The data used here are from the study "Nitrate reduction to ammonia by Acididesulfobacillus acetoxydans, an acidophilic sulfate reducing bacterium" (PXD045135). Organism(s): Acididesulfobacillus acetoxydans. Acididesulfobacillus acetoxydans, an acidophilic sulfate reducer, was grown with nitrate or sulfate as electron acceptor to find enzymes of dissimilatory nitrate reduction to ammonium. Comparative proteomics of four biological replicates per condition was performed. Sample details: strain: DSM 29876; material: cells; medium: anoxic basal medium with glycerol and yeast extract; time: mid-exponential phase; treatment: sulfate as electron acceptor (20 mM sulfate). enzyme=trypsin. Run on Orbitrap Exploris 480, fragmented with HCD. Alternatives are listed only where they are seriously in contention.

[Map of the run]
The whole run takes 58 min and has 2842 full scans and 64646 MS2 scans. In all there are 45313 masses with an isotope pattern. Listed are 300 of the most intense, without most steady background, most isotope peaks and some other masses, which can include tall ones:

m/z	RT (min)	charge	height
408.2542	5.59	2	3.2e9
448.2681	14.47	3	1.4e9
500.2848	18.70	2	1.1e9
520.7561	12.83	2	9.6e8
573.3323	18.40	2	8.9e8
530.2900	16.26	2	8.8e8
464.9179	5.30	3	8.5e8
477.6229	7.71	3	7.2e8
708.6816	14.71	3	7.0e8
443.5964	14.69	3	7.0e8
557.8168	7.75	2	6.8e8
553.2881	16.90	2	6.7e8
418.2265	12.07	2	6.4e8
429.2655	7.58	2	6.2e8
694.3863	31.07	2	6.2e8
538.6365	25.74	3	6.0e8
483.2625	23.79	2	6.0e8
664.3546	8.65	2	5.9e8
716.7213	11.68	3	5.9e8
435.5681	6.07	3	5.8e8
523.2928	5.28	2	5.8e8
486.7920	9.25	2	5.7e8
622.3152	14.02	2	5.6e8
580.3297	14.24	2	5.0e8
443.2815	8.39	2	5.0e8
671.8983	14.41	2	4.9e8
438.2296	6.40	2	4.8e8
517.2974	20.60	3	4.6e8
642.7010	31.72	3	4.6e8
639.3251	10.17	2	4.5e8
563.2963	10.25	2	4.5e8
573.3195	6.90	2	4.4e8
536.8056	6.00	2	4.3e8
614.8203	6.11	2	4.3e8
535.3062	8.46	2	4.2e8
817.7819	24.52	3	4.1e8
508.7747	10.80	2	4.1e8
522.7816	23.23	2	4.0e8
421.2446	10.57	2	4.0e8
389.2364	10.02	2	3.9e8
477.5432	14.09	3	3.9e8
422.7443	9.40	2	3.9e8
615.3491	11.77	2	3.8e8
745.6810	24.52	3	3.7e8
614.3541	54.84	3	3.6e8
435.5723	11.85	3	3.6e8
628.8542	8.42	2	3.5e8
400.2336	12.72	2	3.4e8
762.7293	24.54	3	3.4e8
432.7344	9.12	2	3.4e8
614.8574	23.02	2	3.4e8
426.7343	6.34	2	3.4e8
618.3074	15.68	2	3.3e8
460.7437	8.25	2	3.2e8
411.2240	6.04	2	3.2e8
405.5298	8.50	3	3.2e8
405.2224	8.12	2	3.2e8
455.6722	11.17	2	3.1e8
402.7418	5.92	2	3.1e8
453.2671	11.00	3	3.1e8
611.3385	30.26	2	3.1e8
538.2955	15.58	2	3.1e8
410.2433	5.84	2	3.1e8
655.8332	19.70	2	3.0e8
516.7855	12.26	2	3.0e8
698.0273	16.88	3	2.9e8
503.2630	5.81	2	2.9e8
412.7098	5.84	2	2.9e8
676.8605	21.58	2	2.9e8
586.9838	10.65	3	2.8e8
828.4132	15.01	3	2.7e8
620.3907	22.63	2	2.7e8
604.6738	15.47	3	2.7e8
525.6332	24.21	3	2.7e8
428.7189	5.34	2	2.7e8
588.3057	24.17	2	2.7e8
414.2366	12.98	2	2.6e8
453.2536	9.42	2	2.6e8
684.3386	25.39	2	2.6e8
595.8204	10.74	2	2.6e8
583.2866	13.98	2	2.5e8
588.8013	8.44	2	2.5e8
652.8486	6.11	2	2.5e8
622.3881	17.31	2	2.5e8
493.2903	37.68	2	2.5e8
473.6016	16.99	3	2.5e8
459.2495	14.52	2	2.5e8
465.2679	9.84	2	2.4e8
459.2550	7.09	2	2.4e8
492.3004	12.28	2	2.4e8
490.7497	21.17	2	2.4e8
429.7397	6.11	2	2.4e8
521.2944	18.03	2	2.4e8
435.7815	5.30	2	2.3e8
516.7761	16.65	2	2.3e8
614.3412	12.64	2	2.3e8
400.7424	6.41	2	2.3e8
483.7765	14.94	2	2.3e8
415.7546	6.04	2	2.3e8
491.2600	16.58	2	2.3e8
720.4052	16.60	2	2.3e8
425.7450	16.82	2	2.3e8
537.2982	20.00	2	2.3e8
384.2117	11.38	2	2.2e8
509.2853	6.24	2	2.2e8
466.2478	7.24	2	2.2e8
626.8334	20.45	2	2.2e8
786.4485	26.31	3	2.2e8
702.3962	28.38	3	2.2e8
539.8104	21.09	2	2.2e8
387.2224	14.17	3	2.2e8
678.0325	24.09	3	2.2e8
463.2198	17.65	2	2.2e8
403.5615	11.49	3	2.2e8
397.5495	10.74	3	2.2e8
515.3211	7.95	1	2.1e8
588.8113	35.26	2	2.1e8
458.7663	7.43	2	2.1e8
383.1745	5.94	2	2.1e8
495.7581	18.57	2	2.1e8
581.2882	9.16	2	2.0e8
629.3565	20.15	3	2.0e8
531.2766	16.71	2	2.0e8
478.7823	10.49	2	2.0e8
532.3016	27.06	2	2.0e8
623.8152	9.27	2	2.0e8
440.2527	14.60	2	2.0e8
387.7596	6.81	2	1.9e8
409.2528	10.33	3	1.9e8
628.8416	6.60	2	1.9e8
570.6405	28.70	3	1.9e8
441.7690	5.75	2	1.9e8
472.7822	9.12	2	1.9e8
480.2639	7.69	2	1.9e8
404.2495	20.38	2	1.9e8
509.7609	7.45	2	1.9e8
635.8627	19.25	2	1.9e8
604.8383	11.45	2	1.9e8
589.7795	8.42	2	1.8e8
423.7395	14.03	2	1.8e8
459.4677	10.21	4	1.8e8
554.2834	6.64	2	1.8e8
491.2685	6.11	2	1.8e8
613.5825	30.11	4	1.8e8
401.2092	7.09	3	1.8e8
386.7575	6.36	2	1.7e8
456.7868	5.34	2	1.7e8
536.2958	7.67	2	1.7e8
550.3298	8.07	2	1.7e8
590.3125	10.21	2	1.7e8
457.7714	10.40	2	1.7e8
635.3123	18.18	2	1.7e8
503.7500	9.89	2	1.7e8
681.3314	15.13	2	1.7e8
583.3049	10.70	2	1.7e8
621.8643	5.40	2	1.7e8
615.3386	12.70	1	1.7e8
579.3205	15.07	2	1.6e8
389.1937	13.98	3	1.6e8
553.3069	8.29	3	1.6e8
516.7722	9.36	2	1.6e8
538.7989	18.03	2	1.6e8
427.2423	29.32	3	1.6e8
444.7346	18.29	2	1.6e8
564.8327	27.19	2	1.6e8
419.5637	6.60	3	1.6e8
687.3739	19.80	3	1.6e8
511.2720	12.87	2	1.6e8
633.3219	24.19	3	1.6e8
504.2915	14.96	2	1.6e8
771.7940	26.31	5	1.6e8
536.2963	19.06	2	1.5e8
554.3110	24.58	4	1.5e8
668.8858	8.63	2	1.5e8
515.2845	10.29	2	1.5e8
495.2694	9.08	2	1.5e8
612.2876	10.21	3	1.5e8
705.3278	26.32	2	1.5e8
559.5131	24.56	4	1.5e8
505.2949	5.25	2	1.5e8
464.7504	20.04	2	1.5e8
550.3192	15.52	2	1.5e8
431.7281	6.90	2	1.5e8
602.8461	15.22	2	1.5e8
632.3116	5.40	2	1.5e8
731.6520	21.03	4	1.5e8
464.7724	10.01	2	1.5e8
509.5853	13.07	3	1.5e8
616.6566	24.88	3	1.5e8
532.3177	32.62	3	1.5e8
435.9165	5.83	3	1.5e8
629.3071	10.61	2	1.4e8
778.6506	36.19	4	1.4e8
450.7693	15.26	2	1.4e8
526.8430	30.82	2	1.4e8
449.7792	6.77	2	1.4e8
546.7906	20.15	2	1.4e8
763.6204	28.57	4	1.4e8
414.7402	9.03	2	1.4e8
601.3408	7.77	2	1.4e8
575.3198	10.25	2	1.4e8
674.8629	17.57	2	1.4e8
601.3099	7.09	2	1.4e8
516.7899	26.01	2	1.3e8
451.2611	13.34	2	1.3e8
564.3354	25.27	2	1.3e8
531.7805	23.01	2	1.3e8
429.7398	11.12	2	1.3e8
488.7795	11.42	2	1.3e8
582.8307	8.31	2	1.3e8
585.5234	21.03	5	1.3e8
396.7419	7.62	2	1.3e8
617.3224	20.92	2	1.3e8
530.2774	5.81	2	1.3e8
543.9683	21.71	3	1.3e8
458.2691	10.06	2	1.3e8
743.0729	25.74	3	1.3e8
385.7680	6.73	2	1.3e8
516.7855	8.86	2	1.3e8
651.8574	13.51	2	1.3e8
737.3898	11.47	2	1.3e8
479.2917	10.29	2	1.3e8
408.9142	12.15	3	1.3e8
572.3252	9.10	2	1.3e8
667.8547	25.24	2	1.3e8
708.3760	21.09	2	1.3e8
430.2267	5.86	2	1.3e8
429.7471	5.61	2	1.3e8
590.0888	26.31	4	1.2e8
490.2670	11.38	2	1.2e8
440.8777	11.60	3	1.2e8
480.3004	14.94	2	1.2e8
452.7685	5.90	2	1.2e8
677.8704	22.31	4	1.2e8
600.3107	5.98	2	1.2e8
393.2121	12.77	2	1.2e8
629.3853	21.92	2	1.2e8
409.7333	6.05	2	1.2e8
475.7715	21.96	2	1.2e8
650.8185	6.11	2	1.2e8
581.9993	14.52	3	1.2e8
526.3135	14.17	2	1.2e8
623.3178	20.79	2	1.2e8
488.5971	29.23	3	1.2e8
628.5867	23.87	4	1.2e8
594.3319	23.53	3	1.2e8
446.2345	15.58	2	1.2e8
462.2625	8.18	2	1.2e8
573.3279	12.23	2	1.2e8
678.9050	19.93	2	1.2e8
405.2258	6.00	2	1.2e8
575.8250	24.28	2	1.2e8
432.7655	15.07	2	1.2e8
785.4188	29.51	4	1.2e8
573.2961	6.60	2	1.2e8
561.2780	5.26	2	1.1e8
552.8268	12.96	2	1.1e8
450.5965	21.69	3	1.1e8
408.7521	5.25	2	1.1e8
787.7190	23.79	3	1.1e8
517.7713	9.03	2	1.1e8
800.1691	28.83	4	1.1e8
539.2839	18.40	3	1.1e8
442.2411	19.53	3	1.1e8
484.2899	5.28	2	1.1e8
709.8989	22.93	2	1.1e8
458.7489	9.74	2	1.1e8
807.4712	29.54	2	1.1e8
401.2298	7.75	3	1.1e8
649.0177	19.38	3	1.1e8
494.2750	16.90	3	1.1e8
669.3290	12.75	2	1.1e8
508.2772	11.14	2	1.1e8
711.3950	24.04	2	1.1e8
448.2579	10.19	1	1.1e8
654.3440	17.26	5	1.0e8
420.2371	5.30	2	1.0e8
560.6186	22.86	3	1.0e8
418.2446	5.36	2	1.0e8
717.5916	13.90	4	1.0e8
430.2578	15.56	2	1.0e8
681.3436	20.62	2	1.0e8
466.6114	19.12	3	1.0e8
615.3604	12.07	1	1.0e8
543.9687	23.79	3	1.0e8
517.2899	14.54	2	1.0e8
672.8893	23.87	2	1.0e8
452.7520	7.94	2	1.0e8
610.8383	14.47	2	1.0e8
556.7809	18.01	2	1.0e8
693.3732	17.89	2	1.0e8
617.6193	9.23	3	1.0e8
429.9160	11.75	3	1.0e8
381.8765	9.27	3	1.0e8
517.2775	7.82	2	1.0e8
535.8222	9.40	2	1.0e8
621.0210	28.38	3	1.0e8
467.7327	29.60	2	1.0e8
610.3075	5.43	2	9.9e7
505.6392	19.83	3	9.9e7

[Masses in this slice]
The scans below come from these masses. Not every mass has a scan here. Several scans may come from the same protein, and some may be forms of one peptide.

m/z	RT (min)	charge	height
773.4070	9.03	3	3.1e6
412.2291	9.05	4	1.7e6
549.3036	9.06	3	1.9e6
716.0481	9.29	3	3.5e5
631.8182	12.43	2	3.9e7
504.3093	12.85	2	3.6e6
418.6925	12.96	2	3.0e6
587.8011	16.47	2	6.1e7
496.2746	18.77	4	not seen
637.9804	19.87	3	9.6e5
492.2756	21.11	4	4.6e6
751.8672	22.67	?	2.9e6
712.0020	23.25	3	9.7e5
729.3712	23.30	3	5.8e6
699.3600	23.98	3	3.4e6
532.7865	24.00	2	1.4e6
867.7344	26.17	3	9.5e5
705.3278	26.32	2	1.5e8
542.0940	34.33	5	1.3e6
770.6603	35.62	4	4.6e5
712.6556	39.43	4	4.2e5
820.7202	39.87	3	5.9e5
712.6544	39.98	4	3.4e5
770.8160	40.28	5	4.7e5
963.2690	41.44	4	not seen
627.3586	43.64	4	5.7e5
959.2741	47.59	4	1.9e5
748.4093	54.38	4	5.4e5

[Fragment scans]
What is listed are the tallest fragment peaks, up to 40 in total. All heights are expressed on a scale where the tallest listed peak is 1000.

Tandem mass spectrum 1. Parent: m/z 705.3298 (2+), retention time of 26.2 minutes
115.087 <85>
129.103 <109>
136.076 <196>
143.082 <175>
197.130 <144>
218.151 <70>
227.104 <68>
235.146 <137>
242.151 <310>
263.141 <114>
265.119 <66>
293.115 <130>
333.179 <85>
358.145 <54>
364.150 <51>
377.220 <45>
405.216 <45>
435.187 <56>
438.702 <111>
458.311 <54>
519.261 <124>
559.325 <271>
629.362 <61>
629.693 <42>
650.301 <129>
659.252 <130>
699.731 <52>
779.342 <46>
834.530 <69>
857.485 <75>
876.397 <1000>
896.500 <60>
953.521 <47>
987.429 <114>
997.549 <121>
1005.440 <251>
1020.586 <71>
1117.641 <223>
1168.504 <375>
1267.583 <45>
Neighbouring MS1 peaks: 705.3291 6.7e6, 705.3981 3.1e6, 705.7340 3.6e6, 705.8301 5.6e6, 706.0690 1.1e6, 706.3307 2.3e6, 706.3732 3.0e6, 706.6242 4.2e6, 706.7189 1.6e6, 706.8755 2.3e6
Fragment assignments: 115.087 a2, 129.103 y1-18, 136.076 immonium Y, 143.082 b2, 218.151 y2, 227.104 internal EP, 235.146 internal VY-28, 242.151 b3, 263.141 internal VY, 265.119 internal YE-28, 293.115 internal YE, 333.179 y3, 358.145 internal PEM, 377.220 a4, 405.216 b4, 438.702 y7(2+), 519.261 y4, 650.301 y5, 659.252 internal PEMWD, 779.342 y6, 876.397 y7, 987.429 y8-18, 1005.440 y8, 1168.504 y9, 1267.583 y10
Sequence: AAVYEPEMWDAK [high, 99%]
Protein: Electron transfer flavoprotein small subunit (DEACI_2541, A0A8S0WZA0)
Further peaks fit a co-eluting peptide: IDGRVIGQGTPGETFKGLLR (3+, m/z 705.40): 458.311 y4, 834.530 y7, 896.500 b9, 997.549 b10, 1020.586 y9, 1117.641 y10

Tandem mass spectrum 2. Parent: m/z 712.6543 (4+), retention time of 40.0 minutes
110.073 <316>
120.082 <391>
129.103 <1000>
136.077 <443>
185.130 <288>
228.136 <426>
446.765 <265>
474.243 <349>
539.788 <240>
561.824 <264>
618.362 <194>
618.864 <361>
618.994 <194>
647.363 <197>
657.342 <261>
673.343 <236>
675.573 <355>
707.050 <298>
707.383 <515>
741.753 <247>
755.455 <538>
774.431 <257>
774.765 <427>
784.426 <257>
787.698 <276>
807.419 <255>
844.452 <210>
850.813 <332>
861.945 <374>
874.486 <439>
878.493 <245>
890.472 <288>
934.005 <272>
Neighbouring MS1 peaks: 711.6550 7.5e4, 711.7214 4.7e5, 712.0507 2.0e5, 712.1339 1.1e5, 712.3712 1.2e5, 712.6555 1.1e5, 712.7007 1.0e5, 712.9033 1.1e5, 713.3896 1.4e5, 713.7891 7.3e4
Fragment assignments: 110.073 immonium H, 120.082 immonium F, 228.136 b3, 446.765 y9(2+), 561.824 y11(2+), 618.362 y12(2+), 741.753 y20(3+), 755.455 y8, 774.765 y21(3+), 934.005 y17(2+)
Sequence: GAVANLVEKVFQENIIMVHPAVKGGRA [fairly high, 90%]
Protein: Electron transfer flavoprotein small subunit (DEACI_2541, A0A8S0WZA0)

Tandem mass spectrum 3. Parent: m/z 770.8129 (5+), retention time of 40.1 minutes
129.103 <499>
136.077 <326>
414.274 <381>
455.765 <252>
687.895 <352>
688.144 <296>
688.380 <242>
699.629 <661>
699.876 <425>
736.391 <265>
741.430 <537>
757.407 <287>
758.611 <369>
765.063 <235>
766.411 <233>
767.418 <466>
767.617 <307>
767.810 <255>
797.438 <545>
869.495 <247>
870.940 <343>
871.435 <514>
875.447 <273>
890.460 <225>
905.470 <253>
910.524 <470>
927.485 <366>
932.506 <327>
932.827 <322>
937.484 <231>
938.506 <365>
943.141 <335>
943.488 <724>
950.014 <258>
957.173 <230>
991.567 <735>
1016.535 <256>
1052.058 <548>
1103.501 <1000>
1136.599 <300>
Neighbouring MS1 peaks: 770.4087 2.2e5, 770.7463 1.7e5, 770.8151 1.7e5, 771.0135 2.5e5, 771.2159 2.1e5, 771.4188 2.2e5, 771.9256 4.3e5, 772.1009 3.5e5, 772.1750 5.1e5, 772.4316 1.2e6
Fragment assignments: 129.103 y1-18, 414.274 y4, 455.765 y8(2+), 767.418 prec-17(5+), 767.617 prec-17(5+) isotope, 797.438 y7, 870.940 b18(2+), 871.435 b18(2+) isotope, 910.524 y8, 927.485 b19(2+), 943.141 b27(3+), 1103.501 b11
Sequence: SGGERIDATTDPKGAVANLVEKVFQENIIM(ox)VHPAVK [low, 60%]
Protein: Electron transfer flavoprotein small subunit (DEACI_2541, A0A8S0WZA0), if the peptide is right

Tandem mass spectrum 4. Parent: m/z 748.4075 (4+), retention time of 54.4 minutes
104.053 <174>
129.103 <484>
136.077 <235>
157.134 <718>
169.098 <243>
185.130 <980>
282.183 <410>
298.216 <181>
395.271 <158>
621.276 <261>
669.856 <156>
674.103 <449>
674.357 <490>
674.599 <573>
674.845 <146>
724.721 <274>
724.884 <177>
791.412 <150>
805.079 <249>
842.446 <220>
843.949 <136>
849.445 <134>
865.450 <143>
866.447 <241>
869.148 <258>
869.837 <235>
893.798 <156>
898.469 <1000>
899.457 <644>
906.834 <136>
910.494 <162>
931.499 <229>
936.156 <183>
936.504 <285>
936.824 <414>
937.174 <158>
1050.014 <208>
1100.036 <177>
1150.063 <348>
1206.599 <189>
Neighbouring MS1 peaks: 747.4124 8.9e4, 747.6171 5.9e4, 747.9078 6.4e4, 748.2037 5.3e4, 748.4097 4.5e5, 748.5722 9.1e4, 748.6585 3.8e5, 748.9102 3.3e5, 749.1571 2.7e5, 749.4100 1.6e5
Fragment assignments: 104.053 immonium M, 129.103 y1-18, 136.077 immonium Y, 157.134 a2, 169.098 internal PA, 185.130 b2, 282.183 internal LPA, 298.216 b3, 395.271 b4, 621.276 y5, 669.856 y11(2+), 674.103 y23(4+), 674.357 y23(4+) isotope, 791.412 y13(2+), 842.446 y21(3+), 898.469 y23(3+), 936.156 y24(3+), 1050.014 y17(2+), 1150.063 y19(2+), 1206.599 y20(2+)
Sequence: ALLPALITVEKEMNELRYATLPDMMK [fairly high, 90%]
Protein: Electron transfer flavoprotein small subunit (DEACI_2541, A0A8S0WZA0)

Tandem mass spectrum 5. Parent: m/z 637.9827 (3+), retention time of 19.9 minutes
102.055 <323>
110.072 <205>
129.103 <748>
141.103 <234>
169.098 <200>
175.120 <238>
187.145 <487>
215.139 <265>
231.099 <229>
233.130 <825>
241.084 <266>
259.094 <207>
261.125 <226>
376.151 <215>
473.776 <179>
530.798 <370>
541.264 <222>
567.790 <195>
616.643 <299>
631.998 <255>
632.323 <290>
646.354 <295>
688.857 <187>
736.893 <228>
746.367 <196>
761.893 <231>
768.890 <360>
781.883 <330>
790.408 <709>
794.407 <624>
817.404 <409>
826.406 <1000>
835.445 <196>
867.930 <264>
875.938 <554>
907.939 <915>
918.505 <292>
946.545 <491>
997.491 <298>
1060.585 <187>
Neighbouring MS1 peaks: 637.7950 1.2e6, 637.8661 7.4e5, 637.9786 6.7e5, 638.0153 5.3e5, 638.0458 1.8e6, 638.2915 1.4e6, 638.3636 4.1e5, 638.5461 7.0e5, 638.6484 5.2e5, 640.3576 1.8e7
Fragment assignments: 102.055 immonium E, 175.120 y1, 233.130 a2, 261.125 b2, 376.151 b3, 616.643 prec-64(3+), 646.354 y6, 736.893 y15-64(2+), 768.890 y15(2+), 790.408 y8, 794.407 y16-64(2+), 817.404 y16-18(2+), 826.406 y16(2+), 875.938 y17-64(2+), 907.939 y17(2+), 918.505 y9
Sequence: PYDTAEM(ox)GLKGSPTSVSR [fairly high, 90%]
Protein: Electron transfer flavoprotein small subunit (DEACI_2541, A0A8S0WZA0)

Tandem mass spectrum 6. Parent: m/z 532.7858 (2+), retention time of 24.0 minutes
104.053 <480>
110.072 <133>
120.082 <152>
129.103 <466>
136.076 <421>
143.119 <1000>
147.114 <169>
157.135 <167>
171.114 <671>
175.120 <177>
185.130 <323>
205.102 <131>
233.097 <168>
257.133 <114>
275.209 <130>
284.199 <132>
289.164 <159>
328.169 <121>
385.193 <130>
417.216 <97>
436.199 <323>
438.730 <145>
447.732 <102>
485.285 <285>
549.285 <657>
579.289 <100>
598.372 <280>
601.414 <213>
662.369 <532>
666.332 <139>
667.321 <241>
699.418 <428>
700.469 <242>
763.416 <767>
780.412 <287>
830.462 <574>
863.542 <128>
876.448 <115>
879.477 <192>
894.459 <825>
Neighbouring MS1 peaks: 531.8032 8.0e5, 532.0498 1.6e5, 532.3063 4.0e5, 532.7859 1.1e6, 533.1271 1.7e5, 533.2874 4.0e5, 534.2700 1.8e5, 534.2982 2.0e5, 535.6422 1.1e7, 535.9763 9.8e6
Fragment assignments: 104.053 immonium M, 143.119 a2, 171.114 b2, 175.120 y1, 205.102 internal MT-28, 233.097 internal MT, 289.164 y3, 385.193 b4-18, 436.199 y4, 438.730 y8-18(2+), 447.732 y8(2+), 485.285 y5-64, 549.285 y5, 598.372 y6-64, 662.369 y6, 699.418 y7-64, 763.416 y7, 830.462 y8-64, 876.448 y8-18, 894.459 y8
Sequence: AVMTLLM(ox)GGR [high, 99%]
Protein: Aspartate carbamoyltransferase (DEACI_0289, A0A8S0Y0B3)

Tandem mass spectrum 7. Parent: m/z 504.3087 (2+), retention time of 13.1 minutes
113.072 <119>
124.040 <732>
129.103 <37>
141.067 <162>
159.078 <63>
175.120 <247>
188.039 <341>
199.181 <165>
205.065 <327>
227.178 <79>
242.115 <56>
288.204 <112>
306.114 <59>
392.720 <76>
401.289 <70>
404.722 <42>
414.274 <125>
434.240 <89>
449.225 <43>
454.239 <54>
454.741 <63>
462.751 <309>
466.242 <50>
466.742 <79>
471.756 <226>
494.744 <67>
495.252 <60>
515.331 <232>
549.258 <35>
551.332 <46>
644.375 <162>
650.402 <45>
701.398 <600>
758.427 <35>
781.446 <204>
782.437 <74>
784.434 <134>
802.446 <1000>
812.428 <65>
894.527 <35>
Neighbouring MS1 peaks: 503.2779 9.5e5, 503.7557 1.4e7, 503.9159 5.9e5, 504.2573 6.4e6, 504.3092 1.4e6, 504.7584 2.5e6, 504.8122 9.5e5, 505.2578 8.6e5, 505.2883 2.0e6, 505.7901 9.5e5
Fragment assignments: 129.103 y1-18, 199.181 a2, 227.178 b2, 414.274 y4, 551.332 y5, 650.402 y6, 781.446 y7, 894.527 y8
Sequence: IIMVHPAVK [fairly high, 90%]
Protein: Electron transfer flavoprotein small subunit (DEACI_2541, A0A8S0WZA0)

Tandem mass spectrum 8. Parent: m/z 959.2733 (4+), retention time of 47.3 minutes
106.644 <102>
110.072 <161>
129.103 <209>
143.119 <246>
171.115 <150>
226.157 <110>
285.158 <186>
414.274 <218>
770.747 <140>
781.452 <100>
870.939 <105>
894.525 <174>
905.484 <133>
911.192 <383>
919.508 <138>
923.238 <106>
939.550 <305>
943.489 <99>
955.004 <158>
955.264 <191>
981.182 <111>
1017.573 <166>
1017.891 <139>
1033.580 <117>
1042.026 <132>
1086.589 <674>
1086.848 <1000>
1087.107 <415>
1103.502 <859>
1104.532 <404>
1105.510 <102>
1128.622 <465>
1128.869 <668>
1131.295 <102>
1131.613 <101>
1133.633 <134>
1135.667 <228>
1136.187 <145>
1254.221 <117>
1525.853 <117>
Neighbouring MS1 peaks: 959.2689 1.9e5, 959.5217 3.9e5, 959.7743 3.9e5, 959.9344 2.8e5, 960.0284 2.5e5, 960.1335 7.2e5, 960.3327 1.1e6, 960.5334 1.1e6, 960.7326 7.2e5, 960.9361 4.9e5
Compared with scan 7, this peptide measures about 2826.46 Da heavier. Shared peaks include that scan's y4, y7 and y8.
Fragment assignments: 110.072 immonium H, 129.103 y1-18, 285.158 internal VAN, 414.274 y4, 781.452 y7, 870.939 b18(2+), 894.525 y8, 911.192 y25(3+), 955.004 prec-17(4+), 1103.502 b11, 1131.613 y20-17(2+), 1525.853 y13
Sequence: SGGERIDATTDPKGAVANLVEKVFQENIIMVHPAVK [low, 60%]
Protein: Electron transfer flavoprotein small subunit (DEACI_2541, A0A8S0WZA0), if the peptide is right

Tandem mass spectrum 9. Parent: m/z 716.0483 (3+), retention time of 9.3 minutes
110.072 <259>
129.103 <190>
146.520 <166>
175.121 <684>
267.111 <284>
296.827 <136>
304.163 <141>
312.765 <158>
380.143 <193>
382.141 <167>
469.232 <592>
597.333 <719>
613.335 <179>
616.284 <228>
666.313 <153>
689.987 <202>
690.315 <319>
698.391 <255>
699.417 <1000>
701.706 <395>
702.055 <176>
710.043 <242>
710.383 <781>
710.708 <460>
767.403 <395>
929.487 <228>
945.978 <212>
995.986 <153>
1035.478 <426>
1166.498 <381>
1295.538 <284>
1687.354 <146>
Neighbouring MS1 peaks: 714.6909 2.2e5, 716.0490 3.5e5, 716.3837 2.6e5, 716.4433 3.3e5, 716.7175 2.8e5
Fragment assignments: 175.121 y1, 613.335 b5, 710.043 prec-18(3+), 710.383 y13(2+), 767.403 y14(2+), 929.487 b16(2+), 945.978 y17(2+)
Sequence: VREIDNTSVTVERKTEGGR [fairly high, 90%]
Protein: Electron transfer flavoprotein small subunit (DEACI_2541, A0A8S0WZA0)

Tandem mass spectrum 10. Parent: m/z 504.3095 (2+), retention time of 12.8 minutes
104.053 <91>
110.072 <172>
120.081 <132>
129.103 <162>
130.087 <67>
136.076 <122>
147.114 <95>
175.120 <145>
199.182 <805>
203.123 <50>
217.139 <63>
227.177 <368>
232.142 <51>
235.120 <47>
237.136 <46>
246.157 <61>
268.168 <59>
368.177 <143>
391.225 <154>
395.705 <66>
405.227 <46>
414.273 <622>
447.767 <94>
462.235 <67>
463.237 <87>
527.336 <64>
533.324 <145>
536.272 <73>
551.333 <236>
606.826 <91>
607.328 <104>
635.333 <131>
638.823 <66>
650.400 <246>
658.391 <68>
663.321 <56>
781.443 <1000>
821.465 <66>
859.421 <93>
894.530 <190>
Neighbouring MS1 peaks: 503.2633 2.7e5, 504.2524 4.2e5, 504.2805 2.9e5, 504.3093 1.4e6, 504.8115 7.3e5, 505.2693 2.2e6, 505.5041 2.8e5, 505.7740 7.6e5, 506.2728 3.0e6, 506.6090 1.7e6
The same precursor as scan 7 and at about the same time. Shared peaks include that scan's b2, y4, y5, y6, y7 and y8.
Fragment assignments: 104.053 immonium M, 110.072 immonium H, 129.103 y1-18, 130.087 y1-17, 147.114 y1, 199.182 a2, 227.177 b2, 235.120 internal HP, 237.136 internal VH, 268.168 internal PAV, 368.177 internal MVH, 391.225 y7(2+), 405.227 internal VHPA, 414.273 y4, 447.767 y8(2+), 551.333 y5, 650.400 y6, 781.443 y7, 894.530 y8
Sequence: IIMVHPAVK [high, 99%]
Protein: Electron transfer flavoprotein small subunit (DEACI_2541, A0A8S0WZA0)

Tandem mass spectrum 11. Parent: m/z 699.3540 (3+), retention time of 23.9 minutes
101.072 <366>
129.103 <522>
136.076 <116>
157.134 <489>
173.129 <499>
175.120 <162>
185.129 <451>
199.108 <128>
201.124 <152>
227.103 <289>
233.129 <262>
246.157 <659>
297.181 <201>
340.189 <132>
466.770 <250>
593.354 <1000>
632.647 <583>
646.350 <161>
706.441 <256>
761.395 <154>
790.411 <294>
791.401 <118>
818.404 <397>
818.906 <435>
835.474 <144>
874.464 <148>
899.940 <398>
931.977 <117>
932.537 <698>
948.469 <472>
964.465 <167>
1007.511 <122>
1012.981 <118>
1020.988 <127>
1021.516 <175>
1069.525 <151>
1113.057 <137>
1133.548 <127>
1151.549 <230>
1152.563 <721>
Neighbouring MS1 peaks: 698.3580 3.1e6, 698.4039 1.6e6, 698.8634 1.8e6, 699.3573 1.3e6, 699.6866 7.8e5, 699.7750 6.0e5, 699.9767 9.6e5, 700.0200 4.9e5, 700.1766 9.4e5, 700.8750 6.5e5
Relative to scan 5, this peptide measures about 184.11 Da heavier. Shared peaks include that scan's y1, y6 and y8.
Fragment assignments: 136.076 immonium Y, 173.129 a2, 175.120 y1, 201.124 b2, 632.647 y18(3+), 646.350 y6, 790.411 y8, 818.404 y16(2+), 818.906 y16(2+) isotope, 899.940 y17(2+), 948.469 y18(2+)
Sequence: SLPYDTAEMGLKGSPTSVSR [fairly high, 90%]
Protein: Electron transfer flavoprotein small subunit (DEACI_2541, A0A8S0WZA0)

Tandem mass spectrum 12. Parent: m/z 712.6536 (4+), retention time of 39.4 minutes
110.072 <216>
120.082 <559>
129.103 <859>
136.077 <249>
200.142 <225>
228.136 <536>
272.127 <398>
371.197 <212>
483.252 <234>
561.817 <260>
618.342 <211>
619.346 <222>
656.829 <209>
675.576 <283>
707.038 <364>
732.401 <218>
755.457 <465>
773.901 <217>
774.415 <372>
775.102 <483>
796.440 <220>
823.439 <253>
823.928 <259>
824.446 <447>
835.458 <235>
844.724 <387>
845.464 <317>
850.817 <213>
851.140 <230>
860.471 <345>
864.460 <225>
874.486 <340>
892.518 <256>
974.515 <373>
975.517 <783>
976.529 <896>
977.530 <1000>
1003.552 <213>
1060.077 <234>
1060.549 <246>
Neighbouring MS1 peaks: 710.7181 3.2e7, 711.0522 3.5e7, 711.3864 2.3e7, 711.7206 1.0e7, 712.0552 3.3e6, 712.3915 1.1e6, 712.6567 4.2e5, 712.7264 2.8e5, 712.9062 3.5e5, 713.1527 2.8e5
Same precursor as scan 2. Shared peaks include that scan's b3, y8 and y11(2+).
Fragment assignments: 110.072 immonium H, 120.082 immonium F, 200.142 a3, 228.136 b3, 561.817 y11(2+), 755.457 y8, 796.440 y15(2+), 860.471 y16(2+), 892.518 y9
Sequence: GAVANLVEKVFQENIIMVHPAVKGGRA [low, 60%]
Protein: Electron transfer flavoprotein small subunit (DEACI_2541, A0A8S0WZA0), if the peptide is right

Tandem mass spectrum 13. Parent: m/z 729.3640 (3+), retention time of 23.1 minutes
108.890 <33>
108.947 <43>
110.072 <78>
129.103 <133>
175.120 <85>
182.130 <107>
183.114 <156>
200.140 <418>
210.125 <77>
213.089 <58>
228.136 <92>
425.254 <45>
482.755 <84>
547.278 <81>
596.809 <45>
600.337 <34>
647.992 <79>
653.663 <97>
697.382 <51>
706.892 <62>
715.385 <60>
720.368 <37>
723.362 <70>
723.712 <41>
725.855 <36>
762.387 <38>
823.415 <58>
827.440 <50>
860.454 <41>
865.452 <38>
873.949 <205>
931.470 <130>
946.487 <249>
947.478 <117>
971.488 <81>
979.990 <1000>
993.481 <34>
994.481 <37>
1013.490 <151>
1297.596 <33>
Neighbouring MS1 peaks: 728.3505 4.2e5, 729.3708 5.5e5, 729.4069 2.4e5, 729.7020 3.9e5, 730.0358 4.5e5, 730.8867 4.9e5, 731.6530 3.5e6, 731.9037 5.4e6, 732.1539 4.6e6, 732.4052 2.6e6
Fragment assignments: 175.120 y1, 200.140 a2, 210.125 y3(2+), 213.089 internal PD, 228.136 b2, 653.663 y17(3+), 715.385 y12(2+), 723.362 prec-18(3+), 823.415 y14(2+), 865.452 y15-17(2+), 873.949 y15(2+), 931.470 y16(2+), 946.487 y8, 971.488 y17-17(2+), 979.990 y17(2+)
Sequence: QVPDTSEVRIDPNTNTLMR [fairly high, 90%]
Protein: Electron transfer flavoprotein small subunit (DEACI_2541, A0A8S0WZA0)

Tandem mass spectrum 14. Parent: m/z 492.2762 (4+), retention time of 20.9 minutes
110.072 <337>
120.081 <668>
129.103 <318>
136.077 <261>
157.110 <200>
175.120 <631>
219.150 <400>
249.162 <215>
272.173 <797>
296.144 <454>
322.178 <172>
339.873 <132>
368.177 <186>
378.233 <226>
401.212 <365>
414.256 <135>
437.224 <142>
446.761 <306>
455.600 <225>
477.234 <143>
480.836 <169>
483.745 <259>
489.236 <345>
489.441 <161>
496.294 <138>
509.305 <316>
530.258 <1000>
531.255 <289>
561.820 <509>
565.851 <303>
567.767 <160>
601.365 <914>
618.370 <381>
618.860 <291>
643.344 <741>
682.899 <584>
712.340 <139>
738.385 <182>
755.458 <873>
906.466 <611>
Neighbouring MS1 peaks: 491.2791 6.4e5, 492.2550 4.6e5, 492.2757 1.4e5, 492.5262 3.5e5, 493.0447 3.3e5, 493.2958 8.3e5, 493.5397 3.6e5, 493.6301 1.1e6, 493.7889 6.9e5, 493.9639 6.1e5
Relative to scan 2, the neutral mass is about 881.51 Da lighter. The peaks in common include scan 2's y8, y9(2+) and y11(2+).
Fragment assignments: 110.072 immonium H, 120.081 immonium F, 219.150 a2, 368.177 internal MVH, 378.233 y8(2+), 446.761 y9(2+), 496.294 y10(2+), 561.820 y11(2+), 755.458 y8
Sequence: VFQENIIMVHPAVKGGRA [low, 60%]
Protein: Electron transfer flavoprotein small subunit (DEACI_2541, A0A8S0WZA0), if the peptide is right

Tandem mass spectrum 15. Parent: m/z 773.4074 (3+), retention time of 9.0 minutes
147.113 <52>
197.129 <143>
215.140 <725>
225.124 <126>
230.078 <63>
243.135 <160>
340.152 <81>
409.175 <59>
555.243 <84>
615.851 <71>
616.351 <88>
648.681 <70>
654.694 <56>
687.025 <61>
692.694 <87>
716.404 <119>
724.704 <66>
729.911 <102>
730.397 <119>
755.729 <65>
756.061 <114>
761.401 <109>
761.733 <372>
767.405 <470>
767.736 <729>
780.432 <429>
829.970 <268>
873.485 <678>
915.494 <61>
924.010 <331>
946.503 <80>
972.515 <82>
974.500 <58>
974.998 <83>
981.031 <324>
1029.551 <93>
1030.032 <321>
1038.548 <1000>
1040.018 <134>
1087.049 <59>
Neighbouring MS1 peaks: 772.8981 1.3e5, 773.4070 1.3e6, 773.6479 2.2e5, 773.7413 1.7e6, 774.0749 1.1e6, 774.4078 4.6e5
Fragment assignments: 147.113 y1, 215.140 a2, 225.124 b2-18, 230.078 internal DN, 243.135 b2, 340.152 b3-18, 555.243 b5-18, 615.851 y11(2+), 616.351 y11(2+) isotope, 692.694 y19(3+), 716.404 y7, 729.911 y13(2+), 730.397 y20(3+), 767.405 prec-18(3+), 767.736 prec-17(3+), 780.432 y14(2+), 829.970 y15(2+), 873.485 y16(2+), 915.494 y17-17(2+), 924.010 y17(2+), 946.503 y9, 972.515 y18-17(2+), 981.031 y18(2+), 1029.551 y19-18(2+), 1030.032 y19-17(2+), 1038.548 y19(2+)
Sequence: EIDNTSVTVERKTEGGREVAK [high, 99%]
Protein: Electron transfer flavoprotein small subunit (DEACI_2541, A0A8S0WZA0)

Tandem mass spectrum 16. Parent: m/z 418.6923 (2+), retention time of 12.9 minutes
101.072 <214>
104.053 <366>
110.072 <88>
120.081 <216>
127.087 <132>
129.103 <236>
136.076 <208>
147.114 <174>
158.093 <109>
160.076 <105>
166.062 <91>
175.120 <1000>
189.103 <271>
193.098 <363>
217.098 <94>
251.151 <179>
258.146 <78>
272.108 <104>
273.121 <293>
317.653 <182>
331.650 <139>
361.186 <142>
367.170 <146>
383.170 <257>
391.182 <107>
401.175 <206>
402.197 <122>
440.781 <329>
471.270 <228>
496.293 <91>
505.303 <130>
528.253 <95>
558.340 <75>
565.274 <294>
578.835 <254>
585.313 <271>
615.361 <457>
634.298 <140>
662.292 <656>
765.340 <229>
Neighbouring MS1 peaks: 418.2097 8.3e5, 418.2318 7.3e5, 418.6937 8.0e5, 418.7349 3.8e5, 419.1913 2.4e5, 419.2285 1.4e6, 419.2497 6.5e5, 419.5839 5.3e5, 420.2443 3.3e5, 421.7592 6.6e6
Fragment assignments: 104.053 immonium M, 120.081 immonium F, 158.093 y1-17, 175.120 y1, 272.108 b3, 273.121 y2-17, 317.653 y6(2+), 361.186 y3, 383.170 y7(2+), 401.175 y4-17, 565.274 y5, 634.298 y6, 765.340 y7
Sequence: AMS(-h2o)FGADR [fairly high, 90%]
Protein: Electron transfer flavoprotein small subunit (DEACI_2541, A0A8S0WZA0)

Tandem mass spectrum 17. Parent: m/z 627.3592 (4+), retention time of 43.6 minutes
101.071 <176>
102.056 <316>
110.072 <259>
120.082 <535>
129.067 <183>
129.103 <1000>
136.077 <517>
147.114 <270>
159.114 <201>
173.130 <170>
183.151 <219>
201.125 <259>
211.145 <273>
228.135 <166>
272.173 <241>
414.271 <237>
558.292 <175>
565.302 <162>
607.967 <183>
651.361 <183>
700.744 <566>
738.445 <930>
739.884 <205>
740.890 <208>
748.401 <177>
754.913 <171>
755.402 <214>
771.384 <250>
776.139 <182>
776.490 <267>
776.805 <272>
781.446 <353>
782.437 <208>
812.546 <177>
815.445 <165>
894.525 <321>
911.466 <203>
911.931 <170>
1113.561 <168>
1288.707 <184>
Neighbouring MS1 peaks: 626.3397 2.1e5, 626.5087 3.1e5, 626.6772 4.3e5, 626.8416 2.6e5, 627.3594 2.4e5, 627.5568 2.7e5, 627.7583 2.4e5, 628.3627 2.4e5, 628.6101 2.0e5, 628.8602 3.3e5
Relative to scan 10, the neutral mass is about 1498.80 Da heavier. Shared peaks include that scan's y1, y4, y7 and y8.
Fragment assignments: 101.071 a2, 102.056 immonium E, 110.072 immonium H, 120.082 immonium F, 129.067 b2, 129.103 y1-18, 147.114 y1, 159.114 y3(2+), 228.135 b3, 414.271 y4, 754.913 y13-17(2+), 781.446 y7, 894.525 y8
Sequence: GAVANLVEKVFQENIIMVHPAVK [fairly high, 90%]
Protein: Electron transfer flavoprotein small subunit (DEACI_2541, A0A8S0WZA0)

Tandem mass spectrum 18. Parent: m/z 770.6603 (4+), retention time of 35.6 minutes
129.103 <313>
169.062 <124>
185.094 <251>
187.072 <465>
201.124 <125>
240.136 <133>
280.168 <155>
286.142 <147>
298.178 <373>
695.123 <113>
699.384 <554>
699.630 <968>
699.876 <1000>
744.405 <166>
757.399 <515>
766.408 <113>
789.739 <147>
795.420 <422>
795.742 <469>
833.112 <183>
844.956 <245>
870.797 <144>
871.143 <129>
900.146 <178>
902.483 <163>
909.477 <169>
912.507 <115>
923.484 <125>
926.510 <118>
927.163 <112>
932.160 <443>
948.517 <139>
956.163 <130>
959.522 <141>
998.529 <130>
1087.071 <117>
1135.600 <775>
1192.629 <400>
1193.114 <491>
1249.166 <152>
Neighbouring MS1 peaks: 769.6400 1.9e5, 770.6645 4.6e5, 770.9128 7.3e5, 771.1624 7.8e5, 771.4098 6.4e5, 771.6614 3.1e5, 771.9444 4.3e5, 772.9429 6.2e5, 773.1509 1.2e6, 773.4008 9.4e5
Fragment assignments: 129.103 y1-18, 169.062 b2-18, 187.072 b2, 280.168 internal PSI-18, 286.142 b3, 298.178 internal PSI, 757.399 y20(3+), 766.408 prec-17(4+), 795.420 y21(3+), 833.112 y22(3+), 870.797 y23(3+), 912.507 y16(2+), 932.160 y25(3+), 1087.071 y19(2+), 1135.600 y20(2+), 1192.629 y21(2+), 1249.166 y22(2+)
Sequence: EGVPSIINPYDAHALEEAIRLRDKMGGK [fairly high, 90%]
Protein: Electron transfer flavoprotein small subunit (DEACI_2541, A0A8S0WZA0)

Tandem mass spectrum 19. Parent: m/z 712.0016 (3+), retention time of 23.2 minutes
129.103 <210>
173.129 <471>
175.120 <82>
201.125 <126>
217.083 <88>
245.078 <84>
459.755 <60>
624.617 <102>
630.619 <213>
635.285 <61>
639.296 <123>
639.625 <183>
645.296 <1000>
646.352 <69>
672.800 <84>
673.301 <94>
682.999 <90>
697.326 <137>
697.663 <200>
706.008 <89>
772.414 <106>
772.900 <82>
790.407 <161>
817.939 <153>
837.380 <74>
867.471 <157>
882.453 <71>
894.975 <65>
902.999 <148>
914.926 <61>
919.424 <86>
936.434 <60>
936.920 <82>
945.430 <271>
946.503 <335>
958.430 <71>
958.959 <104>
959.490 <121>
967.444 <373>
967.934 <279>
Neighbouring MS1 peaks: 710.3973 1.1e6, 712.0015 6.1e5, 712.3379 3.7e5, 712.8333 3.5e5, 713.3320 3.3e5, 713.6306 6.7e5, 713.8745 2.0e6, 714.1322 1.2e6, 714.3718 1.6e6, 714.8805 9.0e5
Fragment assignments: 173.129 a2, 175.120 y1, 201.125 b2, 459.755 y9(2+), 645.296 y18(3+), 646.352 y6, 672.800 b12(2+), 673.301 b12(2+) isotope, 790.407 y8, 837.380 y16(2+), 936.920 b18(2+), 958.430 y18-18(2+), 967.444 y18(2+)
Sequence: SLPYDTAEMGLKGSPTSVSR with a calcium ion in place of two protons (+37.947 Da); the site is not settled [low, 40%]
Protein: Electron transfer flavoprotein small subunit (DEACI_2541, A0A8S0WZA0), if the peptide is right

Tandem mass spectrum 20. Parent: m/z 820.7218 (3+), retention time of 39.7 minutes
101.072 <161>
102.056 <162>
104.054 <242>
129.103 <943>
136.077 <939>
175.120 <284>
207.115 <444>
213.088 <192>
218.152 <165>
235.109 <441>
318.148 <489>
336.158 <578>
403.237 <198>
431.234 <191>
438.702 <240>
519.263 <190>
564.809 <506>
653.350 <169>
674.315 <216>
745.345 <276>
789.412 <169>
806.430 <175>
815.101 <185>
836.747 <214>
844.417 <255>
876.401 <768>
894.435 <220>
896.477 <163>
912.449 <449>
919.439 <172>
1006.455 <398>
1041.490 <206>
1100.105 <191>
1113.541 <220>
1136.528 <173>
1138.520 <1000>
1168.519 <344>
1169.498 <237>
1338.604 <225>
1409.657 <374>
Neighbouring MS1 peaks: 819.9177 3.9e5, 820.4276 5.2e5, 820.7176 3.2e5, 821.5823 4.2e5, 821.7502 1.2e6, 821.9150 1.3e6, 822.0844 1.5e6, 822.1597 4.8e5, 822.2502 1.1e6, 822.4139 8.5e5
Against scan 1, the neutral mass is about 1050.50 Da heavier. The peaks in common include that scan's y2, y4, y7, y7(2+) and y9.
Fragment assignments: 102.056 immonium E, 104.054 immonium M, 129.103 y1-18, 136.077 immonium Y, 207.115 a2, 213.088 internal PD, 218.152 y2, 235.109 b2, 318.148 b3-18, 336.158 b3, 431.234 b4-18, 438.702 y7(2+), 519.263 y4, 876.401 y7, 1006.455 y17(2+), 1113.541 y19(2+), 1168.519 y9, 1338.604 y11, 1409.657 y12
Sequence: YATLPDMMKAAVYEPEMWDAK [fairly high, 90%]
Protein: Electron transfer flavoprotein small subunit (DEACI_2541, A0A8S0WZA0)

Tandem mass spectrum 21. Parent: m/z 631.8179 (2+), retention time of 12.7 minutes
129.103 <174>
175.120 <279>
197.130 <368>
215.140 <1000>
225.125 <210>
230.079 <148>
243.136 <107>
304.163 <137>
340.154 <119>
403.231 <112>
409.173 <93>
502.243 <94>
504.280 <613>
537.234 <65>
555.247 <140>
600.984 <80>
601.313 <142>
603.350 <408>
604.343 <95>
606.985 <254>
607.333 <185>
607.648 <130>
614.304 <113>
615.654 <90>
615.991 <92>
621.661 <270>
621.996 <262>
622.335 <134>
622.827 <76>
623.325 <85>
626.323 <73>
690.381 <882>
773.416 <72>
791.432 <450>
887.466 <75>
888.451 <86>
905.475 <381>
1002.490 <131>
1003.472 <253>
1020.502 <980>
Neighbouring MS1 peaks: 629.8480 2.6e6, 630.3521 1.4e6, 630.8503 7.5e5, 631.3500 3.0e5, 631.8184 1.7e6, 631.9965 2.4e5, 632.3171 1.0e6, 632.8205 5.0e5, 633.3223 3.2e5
Fragment assignments: 175.120 y1, 215.140 a2, 225.125 b2-18, 230.079 internal DN, 243.136 b2, 304.163 y2, 340.154 b3-18, 403.231 y3, 502.243 y9-17(2+), 504.280 y4, 555.247 b5-18, 603.350 y5, 690.381 y6, 773.416 y7-18, 791.432 y7, 887.466 y8-18, 888.451 y8-17, 905.475 y8, 1002.490 y9-18, 1003.472 y9-17, 1020.502 y9
Sequence: EIDNTSVTVER [high, 99%]
Protein: Electron transfer flavoprotein small subunit (DEACI_2541, A0A8S0WZA0)

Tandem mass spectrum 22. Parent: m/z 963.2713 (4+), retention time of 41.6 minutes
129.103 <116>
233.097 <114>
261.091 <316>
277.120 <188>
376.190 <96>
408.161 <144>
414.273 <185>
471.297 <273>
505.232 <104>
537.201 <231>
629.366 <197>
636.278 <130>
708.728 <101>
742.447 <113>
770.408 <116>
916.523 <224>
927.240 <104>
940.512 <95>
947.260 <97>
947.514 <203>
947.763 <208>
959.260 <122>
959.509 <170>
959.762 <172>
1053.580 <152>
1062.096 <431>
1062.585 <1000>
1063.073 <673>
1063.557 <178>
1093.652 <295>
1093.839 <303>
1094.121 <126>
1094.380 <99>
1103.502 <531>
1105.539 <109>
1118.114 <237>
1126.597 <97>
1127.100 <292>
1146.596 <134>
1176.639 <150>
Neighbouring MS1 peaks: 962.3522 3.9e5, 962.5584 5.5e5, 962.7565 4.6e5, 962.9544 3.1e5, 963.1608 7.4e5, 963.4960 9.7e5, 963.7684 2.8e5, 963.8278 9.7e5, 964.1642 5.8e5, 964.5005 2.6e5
Fragment assignments: 129.103 y1-18, 414.273 y4, 770.408 b23(3+), 916.523 y25(3+), 927.240 y34(4+), 940.512 y16-18(2+), 947.260 prec-64(4+), 947.514 prec-64(4+) isotope, 947.763 prec-64(4+) 2nd isotope, 1103.502 b11, 1146.596 b23-17(2+)
Sequence: SGGERIDATTDPKGAVANLVEKVFQENIIM(ox)VHPAVK [low, 60%]
Protein: Electron transfer flavoprotein small subunit (DEACI_2541, A0A8S0WZA0), if the peptide is right
Further peaks fit a co-eluting peptide: MEFEVEPFQNFVQGNHLVIGTPGIGK (3+, m/z 963.16): 261.091 b2, 408.161 b3, 537.201 b4, 629.366 y7, 742.447 y8

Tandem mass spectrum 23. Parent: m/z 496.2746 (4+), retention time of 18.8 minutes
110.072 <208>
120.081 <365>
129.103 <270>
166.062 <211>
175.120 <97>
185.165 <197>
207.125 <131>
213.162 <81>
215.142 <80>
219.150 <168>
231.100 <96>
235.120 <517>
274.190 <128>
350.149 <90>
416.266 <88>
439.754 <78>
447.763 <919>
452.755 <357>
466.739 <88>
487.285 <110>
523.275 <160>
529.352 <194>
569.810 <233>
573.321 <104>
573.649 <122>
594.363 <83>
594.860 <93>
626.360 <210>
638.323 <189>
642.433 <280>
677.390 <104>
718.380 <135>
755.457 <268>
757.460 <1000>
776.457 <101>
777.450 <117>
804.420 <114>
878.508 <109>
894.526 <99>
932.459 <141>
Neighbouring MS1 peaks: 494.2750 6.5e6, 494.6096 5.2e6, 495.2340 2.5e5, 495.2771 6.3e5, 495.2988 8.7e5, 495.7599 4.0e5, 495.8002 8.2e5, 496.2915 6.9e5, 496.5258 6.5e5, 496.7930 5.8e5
Fragment assignments: 110.072 immonium H, 120.081 immonium F, 219.150 a2, 569.810 y11(2+), 626.360 y12(2+), 755.457 y8
Sequence: VFQENIIM(ox)VHPAVKGGRA [low, 60%]
Protein: Electron transfer flavoprotein small subunit (DEACI_2541, A0A8S0WZA0), if the peptide is right

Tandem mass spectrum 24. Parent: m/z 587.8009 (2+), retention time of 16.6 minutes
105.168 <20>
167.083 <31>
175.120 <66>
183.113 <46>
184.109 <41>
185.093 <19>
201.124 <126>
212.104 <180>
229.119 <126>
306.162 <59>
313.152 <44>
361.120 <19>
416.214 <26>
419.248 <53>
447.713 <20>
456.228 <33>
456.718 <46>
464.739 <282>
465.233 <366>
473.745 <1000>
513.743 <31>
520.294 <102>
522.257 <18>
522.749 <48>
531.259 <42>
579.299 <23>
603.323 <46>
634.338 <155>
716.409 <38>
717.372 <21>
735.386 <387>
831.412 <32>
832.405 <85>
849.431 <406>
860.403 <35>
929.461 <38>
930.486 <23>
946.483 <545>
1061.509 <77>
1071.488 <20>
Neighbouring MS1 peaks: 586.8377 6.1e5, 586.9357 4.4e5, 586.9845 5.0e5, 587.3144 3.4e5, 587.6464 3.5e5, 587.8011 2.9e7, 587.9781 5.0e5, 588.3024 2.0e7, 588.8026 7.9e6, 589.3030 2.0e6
Fragment assignments: 175.120 y1, 184.109 internal PN-28, 201.124 a2, 212.104 internal PN, 229.119 b2, 306.162 y2, 313.152 internal PNT, 416.214 y7-18(2+), 419.248 y3, 464.739 y8-18(2+), 465.233 y8-17(2+), 473.745 y8(2+), 520.294 y4, 522.257 y9-18(2+), 522.749 y9-17(2+), 531.259 y9(2+), 634.338 y5, 717.372 y6-18, 735.386 y6, 831.412 y7-18, 832.405 y7-17, 849.431 y7, 929.461 y8-17, 946.483 y8, 1061.509 y9
Sequence: IDPNTNTLMR [high, 99%]
Protein: Electron transfer flavoprotein small subunit (DEACI_2541, A0A8S0WZA0)

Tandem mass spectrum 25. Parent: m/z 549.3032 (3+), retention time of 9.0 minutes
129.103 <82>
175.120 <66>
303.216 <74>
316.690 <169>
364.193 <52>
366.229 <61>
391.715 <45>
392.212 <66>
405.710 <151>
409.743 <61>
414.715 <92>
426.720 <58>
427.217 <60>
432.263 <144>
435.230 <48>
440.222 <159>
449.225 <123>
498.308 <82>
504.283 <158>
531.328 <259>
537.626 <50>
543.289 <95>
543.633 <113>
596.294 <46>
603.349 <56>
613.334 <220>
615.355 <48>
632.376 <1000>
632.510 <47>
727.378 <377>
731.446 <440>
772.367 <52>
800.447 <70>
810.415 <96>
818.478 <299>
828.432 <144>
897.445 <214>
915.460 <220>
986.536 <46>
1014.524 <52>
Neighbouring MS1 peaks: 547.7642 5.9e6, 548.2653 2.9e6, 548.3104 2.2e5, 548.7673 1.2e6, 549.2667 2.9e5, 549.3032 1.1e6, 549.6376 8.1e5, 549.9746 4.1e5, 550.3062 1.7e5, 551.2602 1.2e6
Fragment assignments: 129.103 y1-18, 303.216 y2, 316.690 y5(2+), 364.193 b6(2+), 366.229 y6(2+), 405.710 b7-18(2+), 409.743 y7(2+), 414.715 b7(2+), 432.263 y3, 449.225 b8-18(2+), 498.308 b4, 531.328 y4, 543.633 prec-17(3+), 613.334 b5, 615.355 y5-17, 632.376 y5, 727.378 b6, 731.446 y6, 810.415 b7-18, 818.478 y7, 828.432 b7, 897.445 b8-18, 915.460 b8, 986.536 a9, 1014.524 b9
Sequence: VREIDNTSVTVERK [high, 99%]
Protein: Electron transfer flavoprotein small subunit (DEACI_2541, A0A8S0WZA0)

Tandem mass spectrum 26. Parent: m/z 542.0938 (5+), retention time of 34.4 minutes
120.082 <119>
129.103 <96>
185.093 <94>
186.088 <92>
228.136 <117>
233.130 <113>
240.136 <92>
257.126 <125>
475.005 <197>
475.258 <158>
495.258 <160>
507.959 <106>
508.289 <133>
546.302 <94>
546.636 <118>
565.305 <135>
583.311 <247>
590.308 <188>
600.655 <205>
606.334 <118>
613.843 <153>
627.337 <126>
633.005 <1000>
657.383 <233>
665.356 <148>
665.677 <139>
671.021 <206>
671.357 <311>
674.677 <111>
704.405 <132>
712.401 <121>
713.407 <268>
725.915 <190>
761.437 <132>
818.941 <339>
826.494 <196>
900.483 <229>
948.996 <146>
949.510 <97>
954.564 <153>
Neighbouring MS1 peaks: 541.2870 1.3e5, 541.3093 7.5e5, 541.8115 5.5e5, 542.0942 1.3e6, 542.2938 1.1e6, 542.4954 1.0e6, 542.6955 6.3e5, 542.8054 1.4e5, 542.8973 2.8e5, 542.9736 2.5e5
Compared with scan 18, this peptide measures about 373.18 Da lighter. Shifted by that mass, divided by the ion's charge: scan 18's y16(2+) to 725.915 (y12(2+) here), y19(2+) to 900.483 (y15(2+) here), y20(2+) to 948.996 (y16(2+) here), y20(3+) to 633.005 (y16(3+) here), y21(3+) to 671.021 (y17(3+) here).
Fragment assignments: 129.103 y1-18, 185.093 internal PS, 228.136 internal IN, 507.959 y13(3+), 508.289 y13(3+) isotope, 546.302 y14(3+), 546.636 y14(3+) isotope, 565.305 b6-18, 583.311 b6, 600.655 y15(3+), 633.005 y16(3+), 657.383 y11(2+), 671.021 y17(3+), 671.357 y17(3+) isotope, 725.915 y12(2+), 761.437 y13(2+), 818.941 y14(2+), 900.483 y15(2+), 948.996 y16(2+)
Sequence: EGVPSIINPYDAHALEEAIRLRDK [fairly high, 90%]
Protein: Electron transfer flavoprotein small subunit (DEACI_2541, A0A8S0WZA0)

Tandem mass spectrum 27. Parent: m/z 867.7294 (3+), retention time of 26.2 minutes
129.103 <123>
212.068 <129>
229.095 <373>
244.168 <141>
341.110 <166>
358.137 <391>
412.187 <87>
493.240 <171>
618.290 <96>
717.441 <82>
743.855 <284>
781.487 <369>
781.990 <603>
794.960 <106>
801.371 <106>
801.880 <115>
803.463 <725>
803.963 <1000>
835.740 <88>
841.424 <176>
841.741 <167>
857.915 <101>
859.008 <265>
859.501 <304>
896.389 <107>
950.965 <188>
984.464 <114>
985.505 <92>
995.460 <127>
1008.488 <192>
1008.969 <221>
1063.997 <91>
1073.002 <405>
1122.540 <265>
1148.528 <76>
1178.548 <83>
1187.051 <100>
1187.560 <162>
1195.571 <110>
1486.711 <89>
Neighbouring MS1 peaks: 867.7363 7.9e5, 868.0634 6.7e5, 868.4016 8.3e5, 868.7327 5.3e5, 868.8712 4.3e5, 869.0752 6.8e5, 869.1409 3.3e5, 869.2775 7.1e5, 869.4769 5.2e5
Fragment assignments: 212.068 b2-17, 229.095 b2, 341.110 b3-17, 358.137 b3, 618.290 y5, 743.855 y13(2+), 801.371 y14(2+), 857.915 y15(2+), 896.389 y7, 950.965 y17(2+), 995.460 y8, 1008.488 y18(2+), 1063.997 y19-18(2+), 1073.002 y19(2+), 1122.540 y20(2+), 1148.528 b21-17(2+), 1178.548 y10-17, 1187.051 y21(2+), 1187.560 y21(2+) isotope, 1195.571 y10, 1486.711 y13
Sequence: NNEVEDSVIDGPHSIVYDEAENR [high, 99%]
Protein: Aspartate carbamoyltransferase (DEACI_0289, A0A8S0Y0B3)

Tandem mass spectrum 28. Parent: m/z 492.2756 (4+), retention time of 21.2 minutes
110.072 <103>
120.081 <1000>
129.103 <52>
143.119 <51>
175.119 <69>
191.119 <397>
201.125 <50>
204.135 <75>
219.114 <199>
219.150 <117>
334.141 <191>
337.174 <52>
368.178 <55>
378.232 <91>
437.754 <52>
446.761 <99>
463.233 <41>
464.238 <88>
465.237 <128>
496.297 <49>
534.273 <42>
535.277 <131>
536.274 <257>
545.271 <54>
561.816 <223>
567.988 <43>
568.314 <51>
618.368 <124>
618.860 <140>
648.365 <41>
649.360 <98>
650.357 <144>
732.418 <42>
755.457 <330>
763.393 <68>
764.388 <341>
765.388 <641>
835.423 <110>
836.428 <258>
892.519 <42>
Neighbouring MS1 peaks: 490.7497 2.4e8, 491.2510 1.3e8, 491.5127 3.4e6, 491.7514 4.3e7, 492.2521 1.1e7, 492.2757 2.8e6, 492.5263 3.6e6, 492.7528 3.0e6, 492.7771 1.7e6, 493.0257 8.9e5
Against scan 2, the neutral mass is about 881.51 Da lighter. The peaks in common include that scan's y8, y9(2+) and y11(2+).
Fragment assignments: 110.072 immonium H, 120.081 immonium F, 219.150 a2, 368.178 internal MVH, 378.232 y8(2+), 446.761 y9(2+), 496.297 y10(2+), 561.816 y11(2+), 755.457 y8, 892.519 y9
Sequence: VFQENIIMVHPAVKGGRA [low, 60%]
Protein: Electron transfer flavoprotein small subunit (DEACI_2541, A0A8S0WZA0), if the peptide is right

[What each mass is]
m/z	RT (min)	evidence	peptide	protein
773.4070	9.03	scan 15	EIDNTSVTVERKTEGGREVAK	Electron transfer flavoprotein small subunit (A0A8S0WZA0)
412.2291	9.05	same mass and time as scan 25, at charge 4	VREIDNTSVTVERK	Electron transfer flavoprotein small subunit (A0A8S0WZA0)
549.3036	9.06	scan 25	VREIDNTSVTVERK	Electron transfer flavoprotein small subunit (A0A8S0WZA0)
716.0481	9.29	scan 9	VREIDNTSVTVERKTEGGR	Electron transfer flavoprotein small subunit (A0A8S0WZA0)
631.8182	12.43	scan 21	EIDNTSVTVER	Electron transfer flavoprotein small subunit (A0A8S0WZA0)
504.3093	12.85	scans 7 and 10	IIMVHPAVK	Electron transfer flavoprotein small subunit (A0A8S0WZA0)
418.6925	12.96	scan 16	AMS(-h2o)FGADR	Electron transfer flavoprotein small subunit (A0A8S0WZA0)
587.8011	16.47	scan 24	IDPNTNTLMR	Electron transfer flavoprotein small subunit (A0A8S0WZA0)
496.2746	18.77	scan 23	VFQENIIM(ox)VHPAVKGGRA (uncertain)	Electron transfer flavoprotein small subunit (A0A8S0WZA0), if the peptide is right
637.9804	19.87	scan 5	PYDTAEM(ox)GLKGSPTSVSR	Electron transfer flavoprotein small subunit (A0A8S0WZA0)
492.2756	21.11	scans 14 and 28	VFQENIIMVHPAVKGGRA (uncertain)	Electron transfer flavoprotein small subunit (A0A8S0WZA0), if the peptide is right
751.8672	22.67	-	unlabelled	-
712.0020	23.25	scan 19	SLPYDTAEMGLKGSPTSVSR with a calcium ion in place of two protons (+37.947 Da); the site is not settled (only a guess)	Electron transfer flavoprotein small subunit (A0A8S0WZA0), if the peptide is right
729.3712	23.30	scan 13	QVPDTSEVRIDPNTNTLMR	Electron transfer flavoprotein small subunit (A0A8S0WZA0)
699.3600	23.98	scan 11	SLPYDTAEMGLKGSPTSVSR	Electron transfer flavoprotein small subunit (A0A8S0WZA0)
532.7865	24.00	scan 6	AVMTLLM(ox)GGR	Aspartate carbamoyltransferase (A0A8S0Y0B3)
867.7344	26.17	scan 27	NNEVEDSVIDGPHSIVYDEAENR	Aspartate carbamoyltransferase (A0A8S0Y0B3)
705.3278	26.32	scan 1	AAVYEPEMWDAK	Electron transfer flavoprotein small subunit (A0A8S0WZA0)
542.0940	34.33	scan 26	EGVPSIINPYDAHALEEAIRLRDK	Electron transfer flavoprotein small subunit (A0A8S0WZA0)
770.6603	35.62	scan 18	EGVPSIINPYDAHALEEAIRLRDKMGGK	Electron transfer flavoprotein small subunit (A0A8S0WZA0)
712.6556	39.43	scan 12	GAVANLVEKVFQENIIMVHPAVKGGRA (uncertain)	Electron transfer flavoprotein small subunit (A0A8S0WZA0), if the peptide is right
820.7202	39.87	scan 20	YATLPDMMKAAVYEPEMWDAK	Electron transfer flavoprotein small subunit (A0A8S0WZA0)
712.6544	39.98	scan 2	GAVANLVEKVFQENIIMVHPAVKGGRA	Electron transfer flavoprotein small subunit (A0A8S0WZA0)
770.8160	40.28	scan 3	SGGERIDATTDPKGAVANLVEKVFQENIIM(ox)VHPAVK (uncertain)	Electron transfer flavoprotein small subunit (A0A8S0WZA0), if the peptide is right
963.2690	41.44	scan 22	SGGERIDATTDPKGAVANLVEKVFQENIIM(ox)VHPAVK (uncertain)	Electron transfer flavoprotein small subunit (A0A8S0WZA0), if the peptide is right
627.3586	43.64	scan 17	GAVANLVEKVFQENIIMVHPAVK	Electron transfer flavoprotein small subunit (A0A8S0WZA0)
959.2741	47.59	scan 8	SGGERIDATTDPKGAVANLVEKVFQENIIMVHPAVK (uncertain)	Electron transfer flavoprotein small subunit (A0A8S0WZA0), if the peptide is right
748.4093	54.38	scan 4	ALLPALITVEKEMNELRYATLPDMMK	Electron transfer flavoprotein small subunit (A0A8S0WZA0)

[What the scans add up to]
- Scans 1, 2, 4, 5, 7, 9, 10, 11, 13, 15, 16, 17, 18, 20, 21, 24, 25 and 26: 17 peptides of Electron transfer flavoprotein small subunit (DEACI_2541, A0A8S0WZA0). These scans cover residues 9-55, 73-80, 150-230 and 251-277 of its 277 residues. Scans 3, 8, 12, 14, 19, 22, 23 and 28 may belong here too.
- Scans 6 and 27: 2 peptides of Aspartate carbamoyltransferase (DEACI_0289, A0A8S0Y0B3). These scans cover residues 298-320 and 326-335 of its 335 residues.